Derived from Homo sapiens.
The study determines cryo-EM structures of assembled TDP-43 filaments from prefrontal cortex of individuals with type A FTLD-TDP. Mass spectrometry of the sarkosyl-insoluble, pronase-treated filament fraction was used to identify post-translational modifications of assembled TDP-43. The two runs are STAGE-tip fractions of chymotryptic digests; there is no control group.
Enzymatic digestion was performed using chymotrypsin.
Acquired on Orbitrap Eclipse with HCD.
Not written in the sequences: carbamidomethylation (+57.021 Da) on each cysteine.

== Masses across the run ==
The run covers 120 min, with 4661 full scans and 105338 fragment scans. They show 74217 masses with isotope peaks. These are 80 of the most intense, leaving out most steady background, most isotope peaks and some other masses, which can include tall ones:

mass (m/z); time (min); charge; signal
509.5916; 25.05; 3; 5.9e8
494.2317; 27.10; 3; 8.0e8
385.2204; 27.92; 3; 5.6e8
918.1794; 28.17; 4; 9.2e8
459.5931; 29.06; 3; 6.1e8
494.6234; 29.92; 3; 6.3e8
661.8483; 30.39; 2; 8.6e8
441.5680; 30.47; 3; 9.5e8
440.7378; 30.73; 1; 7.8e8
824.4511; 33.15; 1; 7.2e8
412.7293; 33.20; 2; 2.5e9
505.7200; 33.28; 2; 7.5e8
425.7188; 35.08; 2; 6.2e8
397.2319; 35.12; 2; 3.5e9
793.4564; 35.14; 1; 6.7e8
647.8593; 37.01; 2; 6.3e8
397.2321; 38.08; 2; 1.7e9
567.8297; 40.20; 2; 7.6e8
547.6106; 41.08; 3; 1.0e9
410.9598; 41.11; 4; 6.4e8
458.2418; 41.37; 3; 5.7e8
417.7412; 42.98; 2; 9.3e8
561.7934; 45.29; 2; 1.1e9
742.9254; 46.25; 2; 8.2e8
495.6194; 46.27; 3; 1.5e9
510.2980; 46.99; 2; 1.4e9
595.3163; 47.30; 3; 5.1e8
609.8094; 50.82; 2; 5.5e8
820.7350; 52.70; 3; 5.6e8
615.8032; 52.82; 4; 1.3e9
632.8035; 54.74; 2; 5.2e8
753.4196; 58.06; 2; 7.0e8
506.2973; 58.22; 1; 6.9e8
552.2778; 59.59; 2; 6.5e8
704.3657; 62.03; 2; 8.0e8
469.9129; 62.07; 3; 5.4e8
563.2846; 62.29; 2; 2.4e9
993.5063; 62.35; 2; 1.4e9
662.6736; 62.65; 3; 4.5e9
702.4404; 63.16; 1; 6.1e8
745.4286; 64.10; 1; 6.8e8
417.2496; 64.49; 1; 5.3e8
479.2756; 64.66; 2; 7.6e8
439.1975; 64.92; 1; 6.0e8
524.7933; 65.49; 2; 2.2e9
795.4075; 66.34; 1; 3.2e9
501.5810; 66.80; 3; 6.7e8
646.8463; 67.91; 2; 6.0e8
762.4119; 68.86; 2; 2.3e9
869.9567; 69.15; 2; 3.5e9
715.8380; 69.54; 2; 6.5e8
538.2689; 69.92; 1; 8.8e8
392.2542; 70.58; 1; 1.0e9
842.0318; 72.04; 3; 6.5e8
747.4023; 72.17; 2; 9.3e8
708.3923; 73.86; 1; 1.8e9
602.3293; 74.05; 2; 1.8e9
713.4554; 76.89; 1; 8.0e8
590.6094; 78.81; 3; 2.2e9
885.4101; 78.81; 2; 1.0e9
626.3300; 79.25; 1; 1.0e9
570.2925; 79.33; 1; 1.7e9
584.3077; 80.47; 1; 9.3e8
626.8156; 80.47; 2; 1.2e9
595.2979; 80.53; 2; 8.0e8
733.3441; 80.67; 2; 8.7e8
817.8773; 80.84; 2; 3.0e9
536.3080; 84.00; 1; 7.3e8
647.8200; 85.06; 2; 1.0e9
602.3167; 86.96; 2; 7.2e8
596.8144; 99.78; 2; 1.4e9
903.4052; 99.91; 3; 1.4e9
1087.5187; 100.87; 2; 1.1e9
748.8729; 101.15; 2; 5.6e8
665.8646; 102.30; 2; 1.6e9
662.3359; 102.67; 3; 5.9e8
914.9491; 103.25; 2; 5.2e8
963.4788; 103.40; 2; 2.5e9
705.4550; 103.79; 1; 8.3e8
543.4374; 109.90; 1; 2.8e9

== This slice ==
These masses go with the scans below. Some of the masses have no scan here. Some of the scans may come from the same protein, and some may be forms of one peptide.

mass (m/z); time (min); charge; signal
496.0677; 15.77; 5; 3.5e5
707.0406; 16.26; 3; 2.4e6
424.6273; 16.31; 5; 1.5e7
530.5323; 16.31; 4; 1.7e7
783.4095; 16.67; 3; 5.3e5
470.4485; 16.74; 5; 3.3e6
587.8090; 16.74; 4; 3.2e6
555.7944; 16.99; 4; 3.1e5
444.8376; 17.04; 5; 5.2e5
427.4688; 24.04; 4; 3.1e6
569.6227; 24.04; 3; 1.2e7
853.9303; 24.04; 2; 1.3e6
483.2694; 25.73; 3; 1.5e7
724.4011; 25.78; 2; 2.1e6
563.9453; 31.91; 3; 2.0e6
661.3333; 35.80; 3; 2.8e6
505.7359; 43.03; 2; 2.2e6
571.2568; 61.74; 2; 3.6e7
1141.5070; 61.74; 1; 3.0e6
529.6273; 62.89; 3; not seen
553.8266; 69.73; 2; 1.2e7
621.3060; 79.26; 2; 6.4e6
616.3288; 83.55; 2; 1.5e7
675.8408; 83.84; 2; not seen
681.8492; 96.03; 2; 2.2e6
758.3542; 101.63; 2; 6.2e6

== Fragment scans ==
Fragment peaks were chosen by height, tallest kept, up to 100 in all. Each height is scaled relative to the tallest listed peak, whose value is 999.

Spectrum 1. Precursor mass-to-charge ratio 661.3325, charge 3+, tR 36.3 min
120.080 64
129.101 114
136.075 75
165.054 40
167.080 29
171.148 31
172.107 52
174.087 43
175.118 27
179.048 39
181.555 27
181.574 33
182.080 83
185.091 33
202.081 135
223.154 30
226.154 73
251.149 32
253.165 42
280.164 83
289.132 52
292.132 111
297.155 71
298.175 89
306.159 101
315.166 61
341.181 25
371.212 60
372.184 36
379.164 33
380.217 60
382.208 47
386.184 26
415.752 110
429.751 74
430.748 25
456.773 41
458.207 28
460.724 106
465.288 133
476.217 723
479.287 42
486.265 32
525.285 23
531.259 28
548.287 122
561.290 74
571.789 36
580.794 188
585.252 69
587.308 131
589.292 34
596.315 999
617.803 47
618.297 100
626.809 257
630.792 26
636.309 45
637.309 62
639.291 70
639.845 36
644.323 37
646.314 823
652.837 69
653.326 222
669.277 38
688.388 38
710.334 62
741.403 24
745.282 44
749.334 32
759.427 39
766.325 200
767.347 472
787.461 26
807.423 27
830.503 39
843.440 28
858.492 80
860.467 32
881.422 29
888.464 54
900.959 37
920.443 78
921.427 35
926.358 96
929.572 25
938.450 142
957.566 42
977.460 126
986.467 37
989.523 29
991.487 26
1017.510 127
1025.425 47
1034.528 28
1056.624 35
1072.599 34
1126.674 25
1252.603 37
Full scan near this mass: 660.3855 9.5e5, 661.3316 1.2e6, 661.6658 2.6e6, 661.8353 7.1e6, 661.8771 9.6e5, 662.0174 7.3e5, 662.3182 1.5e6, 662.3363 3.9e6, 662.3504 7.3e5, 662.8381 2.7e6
Plausible peptides:
* AGFQRKAVVVCPKDEDY | 90%
Peak identities:
182.080 y1
669.277 y5
766.325 y6
926.358 y7
1025.425 y8
688.388 b6
759.427 b7
380.217 b7^2
858.492 b8
429.751 b8^2
957.566 b9
479.287 b9^2
1056.624 b10
843.440 b15^2
900.959 b16^2
639.291 y11-17^2
386.184 b4-18
371.212 b7-18^2
830.503 a8
929.572 a9
991.487 prec^2
120.080 F immonium
136.075 Y immonium

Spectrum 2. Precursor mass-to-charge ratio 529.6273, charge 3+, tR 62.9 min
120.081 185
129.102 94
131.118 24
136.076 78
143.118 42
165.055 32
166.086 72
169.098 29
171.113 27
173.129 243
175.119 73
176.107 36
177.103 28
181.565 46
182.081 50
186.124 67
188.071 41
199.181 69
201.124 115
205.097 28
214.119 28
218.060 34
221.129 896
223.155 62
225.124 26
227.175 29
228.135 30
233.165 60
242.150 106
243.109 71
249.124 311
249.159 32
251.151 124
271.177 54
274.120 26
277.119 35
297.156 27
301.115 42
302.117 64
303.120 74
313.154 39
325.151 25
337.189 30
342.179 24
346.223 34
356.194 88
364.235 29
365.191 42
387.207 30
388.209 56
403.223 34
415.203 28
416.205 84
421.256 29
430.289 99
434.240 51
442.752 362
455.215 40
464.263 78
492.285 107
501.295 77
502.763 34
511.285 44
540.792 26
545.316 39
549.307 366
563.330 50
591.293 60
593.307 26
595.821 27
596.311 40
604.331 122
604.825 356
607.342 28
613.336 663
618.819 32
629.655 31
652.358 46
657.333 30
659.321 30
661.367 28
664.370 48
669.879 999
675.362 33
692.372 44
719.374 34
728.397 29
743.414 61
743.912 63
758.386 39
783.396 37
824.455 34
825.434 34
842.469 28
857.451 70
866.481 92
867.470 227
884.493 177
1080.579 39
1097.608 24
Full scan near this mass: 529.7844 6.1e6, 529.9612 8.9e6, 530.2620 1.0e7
Plausible peptides:
* TFIQNVPLEDRVR | 99%
Peak identities:
175.119 y1
430.289 y3
545.316 y4
884.493 y7
442.752 y7^2
492.285 y8^2
1097.608 y9
549.307 y9^2
613.336 y10^2
669.879 y11^2
743.414 y12^2
249.124 b2
657.333 y5-17
866.481 y7-18
867.470 y7-17
434.240 y7-17^2
1080.579 y9-17
540.792 y9-17^2
604.331 y10-18^2
604.825 y10-17^2
661.367 y11-17^2
221.129 a2
186.124 internal NV-28
214.119 internal NV
242.150 internal IQ
243.109 internal QN
342.179 internal QNV
356.194 internal IQN
455.215 internal PLED
120.081 F immonium
743.912 y12^2 iso1

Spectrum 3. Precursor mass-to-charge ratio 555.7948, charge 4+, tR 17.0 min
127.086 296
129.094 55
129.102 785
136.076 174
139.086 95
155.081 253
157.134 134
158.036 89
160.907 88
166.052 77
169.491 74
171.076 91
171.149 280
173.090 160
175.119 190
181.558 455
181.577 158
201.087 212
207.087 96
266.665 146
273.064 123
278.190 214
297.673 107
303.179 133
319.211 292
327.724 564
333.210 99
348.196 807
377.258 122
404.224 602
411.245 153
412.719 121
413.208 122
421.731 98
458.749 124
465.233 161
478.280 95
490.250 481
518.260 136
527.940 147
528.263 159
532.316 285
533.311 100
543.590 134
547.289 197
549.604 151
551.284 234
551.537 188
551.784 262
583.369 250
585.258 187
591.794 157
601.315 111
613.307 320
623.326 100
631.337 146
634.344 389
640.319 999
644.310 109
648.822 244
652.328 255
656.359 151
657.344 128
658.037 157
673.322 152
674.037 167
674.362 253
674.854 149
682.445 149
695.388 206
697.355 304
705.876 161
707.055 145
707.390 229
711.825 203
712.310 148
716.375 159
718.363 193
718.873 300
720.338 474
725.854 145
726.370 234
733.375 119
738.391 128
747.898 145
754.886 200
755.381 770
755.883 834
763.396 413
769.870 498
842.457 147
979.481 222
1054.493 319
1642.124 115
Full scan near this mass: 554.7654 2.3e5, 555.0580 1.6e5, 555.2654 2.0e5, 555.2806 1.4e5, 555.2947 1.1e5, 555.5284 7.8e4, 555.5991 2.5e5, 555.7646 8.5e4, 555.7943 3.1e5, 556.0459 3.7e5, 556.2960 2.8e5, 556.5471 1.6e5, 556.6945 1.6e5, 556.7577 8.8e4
Plausible peptides:
* QRKAVVVCPKDEDYKQRT | 99%
Peak identities:
404.224 y3
532.316 y4
266.665 y4^2
695.388 y5
348.196 y5^2
1054.493 y8
591.794 y9^2
640.319 y10^2
720.338 y11^2
769.870 y12^2
583.369 b5
682.445 b6
705.876 b12^2
763.396 b13^2
711.825 y11-17^2
333.210 b6-17^2
754.886 b13-17^2
551.284 prec-18^4
551.537 prec-17^4
585.258 internal PKDED
136.076 Y immonium
551.784 prec-17^4 iso1

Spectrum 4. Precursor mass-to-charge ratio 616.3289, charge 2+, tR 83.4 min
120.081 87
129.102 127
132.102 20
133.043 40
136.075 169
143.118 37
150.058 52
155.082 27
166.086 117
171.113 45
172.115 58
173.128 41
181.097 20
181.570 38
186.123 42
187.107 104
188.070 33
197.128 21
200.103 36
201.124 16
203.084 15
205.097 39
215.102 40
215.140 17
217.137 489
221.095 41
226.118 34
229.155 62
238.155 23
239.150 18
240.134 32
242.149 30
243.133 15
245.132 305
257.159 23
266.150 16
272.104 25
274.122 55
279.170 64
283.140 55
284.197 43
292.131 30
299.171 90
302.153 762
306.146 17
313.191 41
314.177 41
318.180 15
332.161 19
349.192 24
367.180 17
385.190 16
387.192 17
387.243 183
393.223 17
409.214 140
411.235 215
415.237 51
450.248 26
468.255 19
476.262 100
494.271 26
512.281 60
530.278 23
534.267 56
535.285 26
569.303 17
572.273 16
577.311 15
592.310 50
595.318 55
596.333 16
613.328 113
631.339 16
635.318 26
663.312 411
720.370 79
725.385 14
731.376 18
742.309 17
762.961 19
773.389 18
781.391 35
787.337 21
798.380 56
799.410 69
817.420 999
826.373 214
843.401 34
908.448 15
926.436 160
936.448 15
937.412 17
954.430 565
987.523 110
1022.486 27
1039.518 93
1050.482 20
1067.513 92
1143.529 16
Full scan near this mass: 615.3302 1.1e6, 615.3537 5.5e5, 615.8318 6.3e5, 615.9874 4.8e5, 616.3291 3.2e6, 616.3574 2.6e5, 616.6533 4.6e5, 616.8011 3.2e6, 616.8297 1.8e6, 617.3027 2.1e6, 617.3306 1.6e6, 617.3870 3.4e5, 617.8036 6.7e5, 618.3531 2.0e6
Plausible peptides:
* MIGLPGAGKTTW | 99%
Peak identities:
205.097 y1
306.146 y2
535.285 y4
592.310 y5
720.370 y7
817.420 y8
409.214 y8^2
987.523 y10
494.271 y10^2
245.132 b2
302.153 b3
415.237 b4
512.281 b5
569.303 b6
799.410 y8-18
217.137 a2
387.243 a4
143.118 internal IG-28
155.082 internal PG
171.113 internal IG
186.123 internal GK
226.118 internal PGA
257.159 internal AGK
283.140 internal PGAG
284.197 internal IGL
411.235 internal PGAGK

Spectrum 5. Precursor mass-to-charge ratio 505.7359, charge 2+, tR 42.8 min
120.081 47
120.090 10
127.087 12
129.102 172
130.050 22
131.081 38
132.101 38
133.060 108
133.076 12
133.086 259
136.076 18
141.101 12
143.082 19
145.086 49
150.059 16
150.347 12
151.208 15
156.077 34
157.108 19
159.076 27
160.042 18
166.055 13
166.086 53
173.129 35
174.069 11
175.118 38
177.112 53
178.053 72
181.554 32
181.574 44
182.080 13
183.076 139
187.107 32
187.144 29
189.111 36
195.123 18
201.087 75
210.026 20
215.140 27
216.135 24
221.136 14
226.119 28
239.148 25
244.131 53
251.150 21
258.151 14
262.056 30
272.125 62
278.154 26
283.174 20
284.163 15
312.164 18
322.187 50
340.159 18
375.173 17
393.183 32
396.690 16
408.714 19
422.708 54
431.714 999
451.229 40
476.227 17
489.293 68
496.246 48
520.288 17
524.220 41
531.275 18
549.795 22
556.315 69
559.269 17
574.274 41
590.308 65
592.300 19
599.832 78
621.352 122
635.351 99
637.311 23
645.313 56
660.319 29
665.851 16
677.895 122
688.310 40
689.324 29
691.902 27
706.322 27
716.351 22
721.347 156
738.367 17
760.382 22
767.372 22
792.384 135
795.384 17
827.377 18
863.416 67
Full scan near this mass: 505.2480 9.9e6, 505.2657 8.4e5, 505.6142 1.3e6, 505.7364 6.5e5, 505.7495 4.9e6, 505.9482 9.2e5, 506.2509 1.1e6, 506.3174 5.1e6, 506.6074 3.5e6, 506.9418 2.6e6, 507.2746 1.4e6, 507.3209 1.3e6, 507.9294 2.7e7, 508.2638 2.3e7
Plausible peptides:
* GTNTIMDKM | 90%
Peak identities:
150.059 y1
278.154 y2
393.183 y3
524.220 y4
637.311 y5
738.367 y6
159.076 b2
375.173 y3-18
131.081 a2

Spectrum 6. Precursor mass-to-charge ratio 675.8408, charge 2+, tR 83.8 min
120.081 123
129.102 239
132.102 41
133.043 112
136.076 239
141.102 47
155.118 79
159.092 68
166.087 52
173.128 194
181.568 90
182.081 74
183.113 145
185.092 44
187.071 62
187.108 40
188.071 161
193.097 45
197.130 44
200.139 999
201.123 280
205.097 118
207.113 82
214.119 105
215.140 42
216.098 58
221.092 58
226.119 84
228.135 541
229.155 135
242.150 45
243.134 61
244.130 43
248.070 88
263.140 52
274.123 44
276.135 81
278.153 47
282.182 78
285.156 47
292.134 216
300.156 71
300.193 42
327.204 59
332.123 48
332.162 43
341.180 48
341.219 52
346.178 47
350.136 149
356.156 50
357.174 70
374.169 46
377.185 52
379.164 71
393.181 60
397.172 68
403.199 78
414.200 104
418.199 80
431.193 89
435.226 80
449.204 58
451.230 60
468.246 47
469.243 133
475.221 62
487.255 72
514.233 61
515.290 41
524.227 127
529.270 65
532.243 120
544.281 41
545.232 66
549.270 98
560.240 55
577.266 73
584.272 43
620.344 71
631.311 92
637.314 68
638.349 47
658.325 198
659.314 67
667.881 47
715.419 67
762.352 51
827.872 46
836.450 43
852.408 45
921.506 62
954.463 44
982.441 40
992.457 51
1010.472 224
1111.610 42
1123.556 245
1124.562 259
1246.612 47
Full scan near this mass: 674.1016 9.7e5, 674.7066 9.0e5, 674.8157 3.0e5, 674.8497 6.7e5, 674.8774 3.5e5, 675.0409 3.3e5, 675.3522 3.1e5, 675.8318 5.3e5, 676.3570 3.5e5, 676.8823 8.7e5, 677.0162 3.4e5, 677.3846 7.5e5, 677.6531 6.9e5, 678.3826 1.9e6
Compared with scan 5, the neutral mass is about 340.21 Da heavier. Shared peaks include scan 5's y2, y3, y4 and y5.
Plausible peptides:
* NILGTNTIMDKM | 99%
Peak identities:
278.153 y2
393.181 y3
524.227 y4
637.314 y5
852.408 y7
1010.472 y9
1123.556 y10
228.135 b2
341.219 b3
992.457 y9-18
200.139 a2
374.169 internal GTNT
1124.562 y10 iso1

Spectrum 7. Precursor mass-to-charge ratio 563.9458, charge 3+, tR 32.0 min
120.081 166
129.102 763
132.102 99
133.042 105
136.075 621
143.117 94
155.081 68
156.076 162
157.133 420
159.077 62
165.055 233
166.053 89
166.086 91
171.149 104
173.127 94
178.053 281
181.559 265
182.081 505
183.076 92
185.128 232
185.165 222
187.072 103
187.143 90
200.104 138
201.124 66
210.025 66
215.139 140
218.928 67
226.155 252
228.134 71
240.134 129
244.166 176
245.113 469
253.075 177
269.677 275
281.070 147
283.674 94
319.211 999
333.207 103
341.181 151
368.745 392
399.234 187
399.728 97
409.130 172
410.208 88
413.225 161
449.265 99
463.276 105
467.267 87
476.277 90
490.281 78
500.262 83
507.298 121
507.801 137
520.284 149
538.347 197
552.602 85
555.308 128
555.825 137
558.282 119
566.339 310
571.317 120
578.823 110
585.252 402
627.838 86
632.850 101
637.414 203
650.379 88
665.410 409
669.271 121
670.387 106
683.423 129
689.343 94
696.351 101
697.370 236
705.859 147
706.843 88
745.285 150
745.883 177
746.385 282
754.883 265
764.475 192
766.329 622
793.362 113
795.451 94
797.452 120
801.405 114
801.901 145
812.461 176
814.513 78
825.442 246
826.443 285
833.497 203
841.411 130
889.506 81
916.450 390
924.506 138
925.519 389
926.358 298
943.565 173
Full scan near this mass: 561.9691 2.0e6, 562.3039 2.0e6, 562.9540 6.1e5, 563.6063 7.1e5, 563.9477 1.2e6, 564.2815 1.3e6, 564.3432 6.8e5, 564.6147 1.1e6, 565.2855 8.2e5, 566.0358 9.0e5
Relative to scan 1, the neutral mass is about 292.16 Da lighter. The peaks in common include that scan's y1, y5, y6 and y7. Shifted by that mass, divided by the ion's charge: scan 1's b7 to 467.267 (b4 here), b8 to 566.339 (b5 here), b8^2 to 283.674 (b5^2 here), b9 to 665.410 (b6 here), b9^2 to 333.207 (b6^2 here).
Plausible peptides:
* [Gln->pyro-Glu]-QRKAVVVCPKDEDY | 99%
Peak identities:
182.081 y1
669.271 y5
766.329 y6
926.358 y7
467.267 b4
566.339 b5
283.674 b5^2
665.410 b6
333.207 b6^2
764.475 b7
924.506 b8
632.850 b11^2
697.370 b12^2
754.883 b13^2
449.265 b4-18
745.883 b13-18^2
538.347 a5
637.414 a6
341.181 internal PKD
585.252 internal PKDED
133.042 C(cam) immonium
136.075 Y immonium
746.385 b13-18^2 iso1

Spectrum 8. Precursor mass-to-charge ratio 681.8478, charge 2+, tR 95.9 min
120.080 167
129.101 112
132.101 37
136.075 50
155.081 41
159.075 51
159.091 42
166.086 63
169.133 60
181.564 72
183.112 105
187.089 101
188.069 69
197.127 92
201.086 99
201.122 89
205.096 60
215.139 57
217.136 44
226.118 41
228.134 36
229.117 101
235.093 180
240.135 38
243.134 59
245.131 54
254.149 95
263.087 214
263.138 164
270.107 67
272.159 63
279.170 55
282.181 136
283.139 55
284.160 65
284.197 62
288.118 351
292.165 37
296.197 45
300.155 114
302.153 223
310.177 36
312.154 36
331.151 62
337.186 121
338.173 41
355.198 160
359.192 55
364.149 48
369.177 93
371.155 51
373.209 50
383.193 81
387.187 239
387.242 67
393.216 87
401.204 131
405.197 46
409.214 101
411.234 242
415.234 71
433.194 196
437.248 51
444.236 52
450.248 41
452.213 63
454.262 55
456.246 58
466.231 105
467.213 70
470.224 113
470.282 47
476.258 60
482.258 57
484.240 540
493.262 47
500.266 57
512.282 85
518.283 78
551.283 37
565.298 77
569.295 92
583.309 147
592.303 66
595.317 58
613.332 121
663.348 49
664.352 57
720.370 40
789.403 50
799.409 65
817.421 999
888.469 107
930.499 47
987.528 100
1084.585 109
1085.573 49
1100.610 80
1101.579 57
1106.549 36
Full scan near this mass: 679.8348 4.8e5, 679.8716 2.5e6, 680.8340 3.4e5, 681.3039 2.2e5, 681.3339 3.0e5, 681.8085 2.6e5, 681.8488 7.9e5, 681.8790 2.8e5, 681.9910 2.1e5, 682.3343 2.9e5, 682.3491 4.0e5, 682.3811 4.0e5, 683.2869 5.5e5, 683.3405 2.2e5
Compared with scan 4, the neutral mass is about 131.04 Da heavier. Shared peaks include that scan's y1, y5, y7, y8, y8^2 and y10. Moved by the same mass: that scan's b3 to 433.194 (b4 here).
Plausible peptides:
* MMIGLPGAGKTTW | 99%
Peak identities:
205.096 y1
592.303 y5
663.348 y6
720.370 y7
817.421 y8
409.214 y8^2
930.499 y9
987.528 y10
1100.610 y11
263.087 b2
433.194 b4
799.409 y8-18
235.093 a2
405.197 a4
226.118 internal PGA
283.139 internal PGAG
284.197 internal IGL
302.153 internal MIG
411.234 internal PGAGK
415.234 internal MIGL
512.282 internal PGAGKT
159.091 W immonium

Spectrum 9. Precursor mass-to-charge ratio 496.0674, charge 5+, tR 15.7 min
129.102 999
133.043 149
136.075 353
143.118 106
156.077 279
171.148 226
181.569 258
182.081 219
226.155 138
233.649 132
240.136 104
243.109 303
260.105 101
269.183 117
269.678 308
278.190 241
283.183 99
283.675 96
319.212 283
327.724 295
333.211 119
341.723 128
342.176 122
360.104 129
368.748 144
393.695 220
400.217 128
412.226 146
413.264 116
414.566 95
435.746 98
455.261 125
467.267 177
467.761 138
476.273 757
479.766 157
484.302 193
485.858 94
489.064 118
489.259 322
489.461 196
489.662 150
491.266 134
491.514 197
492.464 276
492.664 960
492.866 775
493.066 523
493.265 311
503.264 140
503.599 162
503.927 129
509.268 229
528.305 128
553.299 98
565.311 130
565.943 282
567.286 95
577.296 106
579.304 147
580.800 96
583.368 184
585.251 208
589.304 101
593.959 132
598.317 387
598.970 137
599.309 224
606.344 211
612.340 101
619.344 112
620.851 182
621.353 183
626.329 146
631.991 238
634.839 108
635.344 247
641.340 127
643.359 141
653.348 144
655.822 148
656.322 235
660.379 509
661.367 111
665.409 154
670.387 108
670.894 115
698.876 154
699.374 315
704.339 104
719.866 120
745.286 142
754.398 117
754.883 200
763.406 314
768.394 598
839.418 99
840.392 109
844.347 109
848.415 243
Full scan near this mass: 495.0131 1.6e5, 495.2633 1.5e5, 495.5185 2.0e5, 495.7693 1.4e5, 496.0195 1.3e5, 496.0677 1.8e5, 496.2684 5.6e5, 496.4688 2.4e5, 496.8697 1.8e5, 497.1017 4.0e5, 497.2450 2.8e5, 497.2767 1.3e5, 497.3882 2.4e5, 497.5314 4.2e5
Relative to scan 3, the neutral mass is about 256.15 Da heavier. Shared peaks include scan 3's b5 and b13^2. Shifted by that mass, divided by the ion's charge: scan 3's y3 to 660.379 (y5 here), y5^2 to 476.273 (y7^2 here), y9^2 to 719.866 (y11^2 here), y10^2 to 768.394 (y12^2 here), y11^2 to 848.415 (y13^2 here).
Plausible peptides:
* QRKAVVVCPKDEDYKQRTQK | 99%
Peak identities:
660.379 y5
476.273 y7^2
598.317 y9^2
655.822 y10^2
719.866 y11^2
768.394 y12^2
848.415 y13^2
565.943 y13^3
598.970 y14^3
631.991 y15^3
413.264 b3
484.302 b4
583.368 b5
341.723 b6^2
763.406 b13^2
509.268 b13^3
129.102 y1-18
643.359 y5-17
467.761 y7-17^2
589.304 y9-18^2
839.418 y13-18^2
467.267 b4-17
233.649 b4-18^2
283.183 b5-18^2
283.675 b5-17^2
665.409 b6-17
333.211 b6-17^2
754.398 b13-18^2
754.883 b13-17^2
492.464 prec-18^5
492.664 prec-17^5
360.104 internal DED
585.251 internal PKDED
133.043 C(cam) immonium
136.075 Y immonium
492.866 prec-17^5 iso1
493.066 prec-17^5 iso2
493.265 prec-17^5 iso3
599.309 y14^3 iso1
656.322 y10^2 iso1

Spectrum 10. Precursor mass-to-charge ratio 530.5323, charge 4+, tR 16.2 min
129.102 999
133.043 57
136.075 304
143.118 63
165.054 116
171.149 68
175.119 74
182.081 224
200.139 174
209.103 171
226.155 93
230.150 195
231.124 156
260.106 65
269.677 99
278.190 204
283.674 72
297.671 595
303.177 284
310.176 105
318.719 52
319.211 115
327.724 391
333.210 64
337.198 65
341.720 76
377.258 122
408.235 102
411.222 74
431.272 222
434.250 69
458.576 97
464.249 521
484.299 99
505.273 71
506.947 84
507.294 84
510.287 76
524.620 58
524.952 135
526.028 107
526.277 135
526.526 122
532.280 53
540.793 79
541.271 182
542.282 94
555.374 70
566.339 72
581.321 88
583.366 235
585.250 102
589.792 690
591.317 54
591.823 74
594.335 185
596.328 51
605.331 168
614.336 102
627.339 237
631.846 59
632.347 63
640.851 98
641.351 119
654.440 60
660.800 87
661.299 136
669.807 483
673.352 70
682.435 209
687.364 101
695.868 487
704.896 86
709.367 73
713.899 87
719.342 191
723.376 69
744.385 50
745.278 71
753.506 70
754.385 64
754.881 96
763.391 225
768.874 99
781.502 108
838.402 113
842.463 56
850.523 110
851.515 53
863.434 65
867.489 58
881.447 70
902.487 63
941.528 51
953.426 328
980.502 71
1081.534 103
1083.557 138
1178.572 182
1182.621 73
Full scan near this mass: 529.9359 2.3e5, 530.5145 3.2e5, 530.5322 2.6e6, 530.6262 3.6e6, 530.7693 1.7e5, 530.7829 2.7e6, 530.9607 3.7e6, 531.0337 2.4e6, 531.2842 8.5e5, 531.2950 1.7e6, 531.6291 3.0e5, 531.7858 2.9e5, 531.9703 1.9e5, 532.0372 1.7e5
Compared with scan 3, the neutral mass is about 101.05 Da lighter. Shared peaks include that scan's b5, b6 and b13^2. Shifted by that mass, divided by the ion's charge: that scan's y3 to 303.177 (y2 here), y4 to 431.272 (y3 here), y5 to 594.335 (y4 here), y5^2 to 297.671 (y4^2 here), y8 to 953.426 (y7 here).
Plausible peptides:
* QRKAVVVCPKDEDYKQR | 99%
Peak identities:
175.119 y1
303.177 y2
431.272 y3
594.335 y4
297.671 y4^2
709.367 y5
838.402 y6
953.426 y7
1081.534 y8
541.271 y8^2
1178.572 y9
589.792 y9^2
669.807 y10^2
719.342 y11^2
768.874 y12^2
484.299 b4
583.366 b5
682.435 b6
341.720 b6^2
781.502 b7
941.528 b8
641.351 b11^2
763.391 b13^2
660.800 y10-18^2
661.299 y10-17^2
566.339 b5-17
283.674 b5-17^2
333.210 b6-17^2
632.347 b11-18^2
754.385 b13-18^2
754.881 b13-17^2
555.374 a5
654.440 a6
753.506 a7
526.028 prec-18^4
526.277 prec-17^4
200.139 internal KA
226.155 internal PK
260.106 internal VC
585.250 internal PKDED
133.043 C(cam) immonium
136.075 Y immonium
526.526 prec-17^4 iso1

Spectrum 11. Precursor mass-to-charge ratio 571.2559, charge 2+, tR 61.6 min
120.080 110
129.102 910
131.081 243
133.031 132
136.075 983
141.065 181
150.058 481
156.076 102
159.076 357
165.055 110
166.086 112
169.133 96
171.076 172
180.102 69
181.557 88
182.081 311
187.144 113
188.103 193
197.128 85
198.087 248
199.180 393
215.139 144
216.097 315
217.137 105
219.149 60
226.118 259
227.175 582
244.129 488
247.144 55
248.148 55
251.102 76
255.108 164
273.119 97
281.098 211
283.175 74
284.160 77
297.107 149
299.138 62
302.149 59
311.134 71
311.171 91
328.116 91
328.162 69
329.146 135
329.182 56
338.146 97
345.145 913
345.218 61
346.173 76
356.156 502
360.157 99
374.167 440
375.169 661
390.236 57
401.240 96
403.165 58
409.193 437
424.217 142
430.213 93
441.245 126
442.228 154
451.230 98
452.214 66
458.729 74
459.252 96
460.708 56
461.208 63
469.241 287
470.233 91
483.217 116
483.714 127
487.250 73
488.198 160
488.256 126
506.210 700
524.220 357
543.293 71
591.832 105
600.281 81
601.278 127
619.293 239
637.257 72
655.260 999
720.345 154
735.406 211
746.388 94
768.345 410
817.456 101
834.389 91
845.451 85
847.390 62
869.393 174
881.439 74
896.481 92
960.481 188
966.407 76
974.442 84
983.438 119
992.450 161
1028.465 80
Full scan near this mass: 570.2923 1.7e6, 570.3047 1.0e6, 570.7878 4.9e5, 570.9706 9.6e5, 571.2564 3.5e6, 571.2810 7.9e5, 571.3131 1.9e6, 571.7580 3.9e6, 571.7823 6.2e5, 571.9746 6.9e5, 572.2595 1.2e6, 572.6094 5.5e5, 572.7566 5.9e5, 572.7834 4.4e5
Against scan 5, the neutral mass is about 131.04 Da heavier. Shared peaks include that scan's b2 and y1. Shifted by that mass: that scan's y2 to 409.193 (y3 here), y3 to 524.220 (y4 here), y4 to 655.260 (y5 here), y5 to 768.345 (y6 here), y6 to 869.393 (y7 here).
Plausible peptides:
* GTNTIMDKMM | 99%
Peak identities:
150.058 y1
281.098 y2
409.193 y3
524.220 y4
655.260 y5
768.345 y6
869.393 y7
983.438 y8
159.076 b2
273.119 b3
374.167 b4
487.250 b5
992.450 b9
506.210 y4-18
966.407 y8-17
483.217 y8-18^2
141.065 b2-18
255.108 b3-18
356.156 b4-18
469.241 b5-18
600.281 b6-18
974.442 b9-18
131.081 a2
346.173 a4
459.252 a5
311.171 internal NTI-18
329.182 internal NTI
360.157 internal IMD
375.169 internal MDK
461.208 internal TIMD
488.256 internal IMDK

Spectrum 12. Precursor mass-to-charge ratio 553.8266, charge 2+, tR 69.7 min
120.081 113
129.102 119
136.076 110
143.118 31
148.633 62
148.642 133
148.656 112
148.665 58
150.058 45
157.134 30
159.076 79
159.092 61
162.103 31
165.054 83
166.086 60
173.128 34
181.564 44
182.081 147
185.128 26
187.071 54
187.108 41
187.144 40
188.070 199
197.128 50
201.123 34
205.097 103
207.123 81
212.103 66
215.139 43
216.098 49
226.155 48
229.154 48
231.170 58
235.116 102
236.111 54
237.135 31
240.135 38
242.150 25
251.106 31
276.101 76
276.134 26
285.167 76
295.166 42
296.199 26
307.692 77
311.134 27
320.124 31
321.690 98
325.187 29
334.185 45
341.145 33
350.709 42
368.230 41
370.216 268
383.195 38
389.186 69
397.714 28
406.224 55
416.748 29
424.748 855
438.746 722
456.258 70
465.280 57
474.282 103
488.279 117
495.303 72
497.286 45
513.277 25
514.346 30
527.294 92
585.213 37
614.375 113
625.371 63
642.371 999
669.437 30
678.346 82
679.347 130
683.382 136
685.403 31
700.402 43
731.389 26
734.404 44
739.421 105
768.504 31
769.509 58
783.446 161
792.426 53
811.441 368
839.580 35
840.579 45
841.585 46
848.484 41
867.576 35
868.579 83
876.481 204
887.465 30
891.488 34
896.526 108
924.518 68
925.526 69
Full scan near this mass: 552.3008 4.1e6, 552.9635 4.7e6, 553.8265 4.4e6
Plausible peptides:
* AGRPLFPHVL | 99%
Peak identities:
231.170 y2
368.230 y3
465.280 y4
285.167 b3
495.303 b5
642.371 b6
321.690 b6^2
739.421 b7
370.216 b7^2
876.481 b8
438.746 b8^2
488.279 b9^2
614.375 a6
848.484 a8
334.185 internal PHV
120.081 F immonium

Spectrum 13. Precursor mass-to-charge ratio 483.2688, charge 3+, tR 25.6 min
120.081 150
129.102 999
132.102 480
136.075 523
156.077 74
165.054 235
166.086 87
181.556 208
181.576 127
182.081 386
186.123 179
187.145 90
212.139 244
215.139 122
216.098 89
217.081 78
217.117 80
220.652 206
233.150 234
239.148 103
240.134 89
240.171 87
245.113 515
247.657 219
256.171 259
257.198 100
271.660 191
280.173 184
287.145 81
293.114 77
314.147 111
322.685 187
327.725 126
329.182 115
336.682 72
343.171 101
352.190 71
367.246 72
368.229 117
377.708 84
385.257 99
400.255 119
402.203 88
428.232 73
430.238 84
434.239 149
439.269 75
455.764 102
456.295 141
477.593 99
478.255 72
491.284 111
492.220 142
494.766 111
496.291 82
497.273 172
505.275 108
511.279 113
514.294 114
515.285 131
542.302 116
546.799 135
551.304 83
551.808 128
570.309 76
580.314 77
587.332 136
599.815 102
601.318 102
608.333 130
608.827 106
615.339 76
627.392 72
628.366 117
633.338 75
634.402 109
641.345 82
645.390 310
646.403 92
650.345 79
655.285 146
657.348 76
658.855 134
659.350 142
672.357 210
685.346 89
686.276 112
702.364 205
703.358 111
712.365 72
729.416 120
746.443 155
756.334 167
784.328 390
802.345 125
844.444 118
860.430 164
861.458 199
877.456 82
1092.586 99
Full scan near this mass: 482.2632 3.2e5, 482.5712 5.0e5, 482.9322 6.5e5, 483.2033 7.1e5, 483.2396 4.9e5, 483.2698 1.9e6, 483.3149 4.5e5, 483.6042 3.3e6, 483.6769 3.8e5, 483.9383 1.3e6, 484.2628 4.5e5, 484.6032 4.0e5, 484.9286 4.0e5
Plausible peptides:
* KKQMADTGKLNTL | 99%
Peak identities:
132.102 y1
233.150 y2
645.390 y6
746.443 y7
861.458 y8
257.198 b2
129.102 b2^2
385.257 b3
587.332 b5
702.364 b6
402.203 b7^2
860.430 b8
494.766 b9^2
551.304 b10^2
608.333 b11^2
658.855 b12^2
215.139 y2-18
329.182 y3-18
627.392 y6-18
628.366 y6-17
729.416 y7-17
844.444 y8-17
240.171 b2-17
367.246 b3-18
368.229 b3-17
570.309 b5-17
685.346 b6-17
343.171 b6-17^2
542.302 b10-18^2
599.815 b11-17^2
650.345 b12-17^2
477.593 prec-17^3
400.255 internal TGKL

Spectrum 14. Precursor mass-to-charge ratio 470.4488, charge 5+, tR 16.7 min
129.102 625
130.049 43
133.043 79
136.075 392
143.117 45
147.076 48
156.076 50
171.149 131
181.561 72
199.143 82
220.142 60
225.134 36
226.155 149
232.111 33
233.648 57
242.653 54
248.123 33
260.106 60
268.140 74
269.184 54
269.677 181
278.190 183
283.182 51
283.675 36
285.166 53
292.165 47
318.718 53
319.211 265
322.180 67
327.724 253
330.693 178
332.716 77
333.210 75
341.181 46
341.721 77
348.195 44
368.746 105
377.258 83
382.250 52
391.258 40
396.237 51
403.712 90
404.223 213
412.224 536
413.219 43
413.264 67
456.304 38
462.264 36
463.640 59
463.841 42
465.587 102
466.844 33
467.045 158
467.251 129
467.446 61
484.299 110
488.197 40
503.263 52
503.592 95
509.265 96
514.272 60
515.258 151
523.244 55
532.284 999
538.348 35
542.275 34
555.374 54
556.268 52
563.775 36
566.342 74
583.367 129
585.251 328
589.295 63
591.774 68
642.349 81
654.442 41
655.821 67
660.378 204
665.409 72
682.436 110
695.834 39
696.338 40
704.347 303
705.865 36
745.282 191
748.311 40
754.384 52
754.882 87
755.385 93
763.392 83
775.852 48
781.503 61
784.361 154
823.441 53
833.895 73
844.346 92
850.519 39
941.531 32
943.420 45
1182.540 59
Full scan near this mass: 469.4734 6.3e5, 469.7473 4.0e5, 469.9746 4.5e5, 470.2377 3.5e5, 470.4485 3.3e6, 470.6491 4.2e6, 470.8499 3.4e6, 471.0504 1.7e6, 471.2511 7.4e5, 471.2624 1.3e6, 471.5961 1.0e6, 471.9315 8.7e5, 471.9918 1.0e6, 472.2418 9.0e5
Relative to scan 3, the neutral mass is about 128.06 Da heavier. Recurring here: that scan's b5, b6 and b13^2. Moved by the same mass, divided by the ion's charge: that scan's y3 to 532.284 (y4 here), y4 to 660.378 (y5 here), y4^2 to 330.693 (y5^2 here), y5 to 823.441 (y6 here), y5^2 to 412.224 (y6^2 here).
Plausible peptides:
* QRKAVVVCPKDEDYKQRTQ | 99%
Peak identities:
147.076 y1
248.123 y2
404.223 y3
532.284 y4
660.378 y5
330.693 y5^2
823.441 y6
412.224 y6^2
1182.540 y9
591.774 y9^2
655.821 y10^2
704.347 y11^2
784.361 y12^2
523.244 y12^3
833.895 y13^2
556.268 y13^3
285.166 b2
413.264 b3
484.299 b4
242.653 b4^2
583.367 b5
682.436 b6
341.721 b6^2
781.503 b7
391.258 b7^2
941.531 b8
763.392 b13^2
509.265 b13^3
130.049 y1-17
514.272 y4-18
515.258 y4-17
322.180 y5-17^2
403.712 y6-17^2
695.834 y11-17^2
775.852 y12-17^2
268.140 b2-17
396.237 b3-17
233.648 b4-18^2
566.342 b5-17
283.182 b5-18^2
283.675 b5-17^2
665.409 b6-17
332.716 b6-18^2
333.210 b6-17^2
382.250 b7-18^2
462.264 b8-18^2
754.384 b13-18^2
754.882 b13-17^2
456.304 a4
555.374 a5
654.442 a6
466.844 prec-18^5
467.045 prec-17^5
171.149 internal VV-28
199.143 internal VV
226.155 internal PK
232.111 internal VC-28
260.106 internal VC
292.165 internal YK
341.181 internal PKD
488.197 internal KDED
585.251 internal PKDED
748.311 internal PKDEDY
133.043 C(cam) immonium
136.075 Y immonium
696.338 y11-17^2 iso1
755.385 b13-17^2 iso1

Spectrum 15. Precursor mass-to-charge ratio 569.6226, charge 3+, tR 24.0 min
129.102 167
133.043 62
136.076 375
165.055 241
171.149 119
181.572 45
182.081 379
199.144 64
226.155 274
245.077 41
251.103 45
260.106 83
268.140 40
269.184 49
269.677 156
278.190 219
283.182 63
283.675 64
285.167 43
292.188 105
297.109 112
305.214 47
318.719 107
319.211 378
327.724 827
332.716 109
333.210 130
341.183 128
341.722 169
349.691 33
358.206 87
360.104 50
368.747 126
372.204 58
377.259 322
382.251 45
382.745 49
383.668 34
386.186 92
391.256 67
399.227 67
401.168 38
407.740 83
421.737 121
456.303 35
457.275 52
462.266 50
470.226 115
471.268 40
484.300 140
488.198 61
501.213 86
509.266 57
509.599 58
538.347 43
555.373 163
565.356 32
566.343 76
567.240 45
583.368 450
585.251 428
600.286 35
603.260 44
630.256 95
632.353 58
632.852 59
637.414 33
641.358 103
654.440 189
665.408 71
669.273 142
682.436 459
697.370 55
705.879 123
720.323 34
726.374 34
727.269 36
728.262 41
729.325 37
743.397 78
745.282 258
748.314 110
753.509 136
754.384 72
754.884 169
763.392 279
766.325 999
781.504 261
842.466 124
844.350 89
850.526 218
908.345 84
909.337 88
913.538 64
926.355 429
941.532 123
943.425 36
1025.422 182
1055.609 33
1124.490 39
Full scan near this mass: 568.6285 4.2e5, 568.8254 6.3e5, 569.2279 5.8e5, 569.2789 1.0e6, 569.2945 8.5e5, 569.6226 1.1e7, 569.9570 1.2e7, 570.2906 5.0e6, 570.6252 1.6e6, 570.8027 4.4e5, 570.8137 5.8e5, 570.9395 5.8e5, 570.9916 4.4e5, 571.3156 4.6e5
Compared with scan 7, this peptide measures about 17.03 Da heavier. Shared peaks include scan 7's y1, y5, y6 and y7. Moved by the same mass, divided by the ion's charge: that scan's b4 to 484.300, b5 to 583.368, b5^2 to 292.188, b6 to 682.436, b6^2 to 341.722.
Plausible peptides:
* QRKAVVVCPKDEDY | 99%
Peak identities:
182.081 y1
297.109 y2
669.273 y5
766.325 y6
383.668 y6^2
926.355 y7
1025.422 y8
1124.490 y9
285.167 b2
484.300 b4
583.368 b5
292.188 b5^2
682.436 b6
341.722 b6^2
781.504 b7
391.256 b7^2
941.532 b8
471.268 b8^2
641.358 b11^2
705.879 b12^2
763.392 b13^2
748.314 y6-18
908.345 y7-18
909.337 y7-17
268.140 b2-17
565.356 b5-18
566.343 b5-17
283.182 b5-18^2
283.675 b5-17^2
665.408 b6-17
332.716 b6-18^2
333.210 b6-17^2
382.251 b7-18^2
382.745 b7-17^2
462.266 b8-18^2
632.353 b11-18^2
697.370 b12-17^2
754.384 b13-18^2
754.884 b13-17^2
456.303 a4
555.373 a5
654.440 a6
753.509 a7
913.538 a8
171.149 internal VV-28
199.144 internal VV
226.155 internal PK
245.077 internal DE
260.106 internal VC
341.183 internal PKD
360.104 internal DED
386.186 internal CPK
470.226 internal PKDE
488.198 internal KDED
501.213 internal CPKD
585.251 internal PKDED
133.043 C(cam) immonium
136.076 Y immonium
632.852 b11-18^2 iso1

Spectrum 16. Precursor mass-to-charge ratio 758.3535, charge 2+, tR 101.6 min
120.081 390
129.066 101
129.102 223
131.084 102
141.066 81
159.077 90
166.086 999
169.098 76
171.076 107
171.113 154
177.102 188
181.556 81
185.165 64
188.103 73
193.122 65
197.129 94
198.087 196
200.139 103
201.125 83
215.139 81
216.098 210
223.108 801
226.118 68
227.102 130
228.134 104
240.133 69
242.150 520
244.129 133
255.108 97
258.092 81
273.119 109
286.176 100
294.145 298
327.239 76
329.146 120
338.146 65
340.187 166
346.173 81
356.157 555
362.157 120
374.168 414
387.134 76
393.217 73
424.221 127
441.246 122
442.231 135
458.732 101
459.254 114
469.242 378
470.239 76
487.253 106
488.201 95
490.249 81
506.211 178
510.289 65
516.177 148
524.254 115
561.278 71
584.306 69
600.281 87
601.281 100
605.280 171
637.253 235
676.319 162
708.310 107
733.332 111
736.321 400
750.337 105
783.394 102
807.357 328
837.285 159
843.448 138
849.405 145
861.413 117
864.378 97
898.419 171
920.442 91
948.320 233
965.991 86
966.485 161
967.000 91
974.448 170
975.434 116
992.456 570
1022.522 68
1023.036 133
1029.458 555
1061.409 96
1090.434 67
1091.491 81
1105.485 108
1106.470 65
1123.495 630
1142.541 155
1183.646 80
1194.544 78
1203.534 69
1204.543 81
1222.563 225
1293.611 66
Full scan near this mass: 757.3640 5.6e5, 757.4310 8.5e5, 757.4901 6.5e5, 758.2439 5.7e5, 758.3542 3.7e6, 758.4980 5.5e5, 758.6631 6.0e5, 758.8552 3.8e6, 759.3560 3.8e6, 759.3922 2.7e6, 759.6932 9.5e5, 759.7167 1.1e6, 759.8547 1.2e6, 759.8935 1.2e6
Compared with scan 11, the neutral mass is about 374.20 Da heavier. The peaks in common include scan 11's b2, b3, b4, b5 and b9. Moved by the same mass: scan 11's y1 to 524.254 (y5 here), y3 to 783.394 (y7 here), y4 to 898.419 (y8 here), y5 to 1029.458 (y9 here), y6 to 1142.541 (y10 here).
Plausible peptides:
* GTNTIMDKMMVAGF | 99%
Peak identities:
166.086 y1
223.108 y2
294.145 y3
393.217 y4
524.254 y5
783.394 y7
898.419 y8
1029.458 y9
1142.541 y10
159.077 b2
273.119 b3
374.168 b4
487.253 b5
861.413 b8
992.456 b9
1123.495 b10
1222.563 b11
1293.611 b12
141.066 b2-18
255.108 b3-18
356.157 b4-18
469.242 b5-18
600.281 b6-18
974.448 b9-18
975.434 b9-17
1105.485 b10-18
1106.470 b10-17
1204.543 b11-18
346.173 a4
459.254 a5
129.066 internal AG
171.113 internal VA
188.103 internal TN-28
197.129 internal TI-18
198.087 internal TN-18
215.139 internal TI
216.098 internal TN
228.134 internal VAG
244.129 internal DK
362.157 internal MMV
490.249 internal KMMV
506.211 internal MDKM
120.081 F immonium

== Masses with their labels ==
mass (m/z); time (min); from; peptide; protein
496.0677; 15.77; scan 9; QRKAVVVCPKDEDYKQRTQK; HNRNPU
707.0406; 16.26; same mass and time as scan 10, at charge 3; QRKAVVVCPKDEDYKQR; HNRNPU
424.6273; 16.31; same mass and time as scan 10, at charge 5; QRKAVVVCPKDEDYKQR; HNRNPU
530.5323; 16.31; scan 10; QRKAVVVCPKDEDYKQR; HNRNPU
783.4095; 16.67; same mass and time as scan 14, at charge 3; QRKAVVVCPKDEDYKQRTQ; HNRNPU
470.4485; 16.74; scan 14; QRKAVVVCPKDEDYKQRTQ; HNRNPU
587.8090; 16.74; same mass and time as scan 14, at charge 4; QRKAVVVCPKDEDYKQRTQ; HNRNPU
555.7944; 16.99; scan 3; QRKAVVVCPKDEDYKQRT; HNRNPU
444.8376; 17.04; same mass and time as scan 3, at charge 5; QRKAVVVCPKDEDYKQRT; HNRNPU
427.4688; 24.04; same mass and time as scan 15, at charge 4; QRKAVVVCPKDEDY; HNRNPU
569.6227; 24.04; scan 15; QRKAVVVCPKDEDY; HNRNPU
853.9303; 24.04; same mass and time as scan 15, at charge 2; QRKAVVVCPKDEDY; HNRNPU
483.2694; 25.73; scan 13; KKQMADTGKLNTL; HNRNPU
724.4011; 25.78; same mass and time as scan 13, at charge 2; KKQMADTGKLNTL; HNRNPU
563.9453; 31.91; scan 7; [Gln->pyro-Glu]-QRKAVVVCPKDEDY; HNRNPU
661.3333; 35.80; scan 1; AGFQRKAVVVCPKDEDY; HNRNPU
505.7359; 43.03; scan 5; GTNTIMDKM; HNRNPU
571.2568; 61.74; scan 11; GTNTIMDKMM; HNRNPU
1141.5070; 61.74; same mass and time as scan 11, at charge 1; GTNTIMDKMM; HNRNPU
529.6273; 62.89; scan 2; TFIQNVPLEDRVR; HNRNPU
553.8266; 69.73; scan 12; AGRPLFPHVL; HNRNPU
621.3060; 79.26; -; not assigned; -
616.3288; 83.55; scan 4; MIGLPGAGKTTW; HNRNPU
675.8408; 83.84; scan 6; NILGTNTIMDKM; HNRNPU
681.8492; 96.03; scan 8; MMIGLPGAGKTTW; HNRNPU
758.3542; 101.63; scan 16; GTNTIMDKMMVAGF; HNRNPU

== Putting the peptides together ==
- Scans 1, 2, 3, 4, 5, 6, 7, 8, 9, 10, 11, 12, 13, 14, 15 and 16: 15 peptides of Heterogeneous nuclear ribonucleoprotein U (HNRNPU, Q00839). These scans cover residues 440-449, 474-486, 501-513, 526-555 and 597-619 of its 825 residues.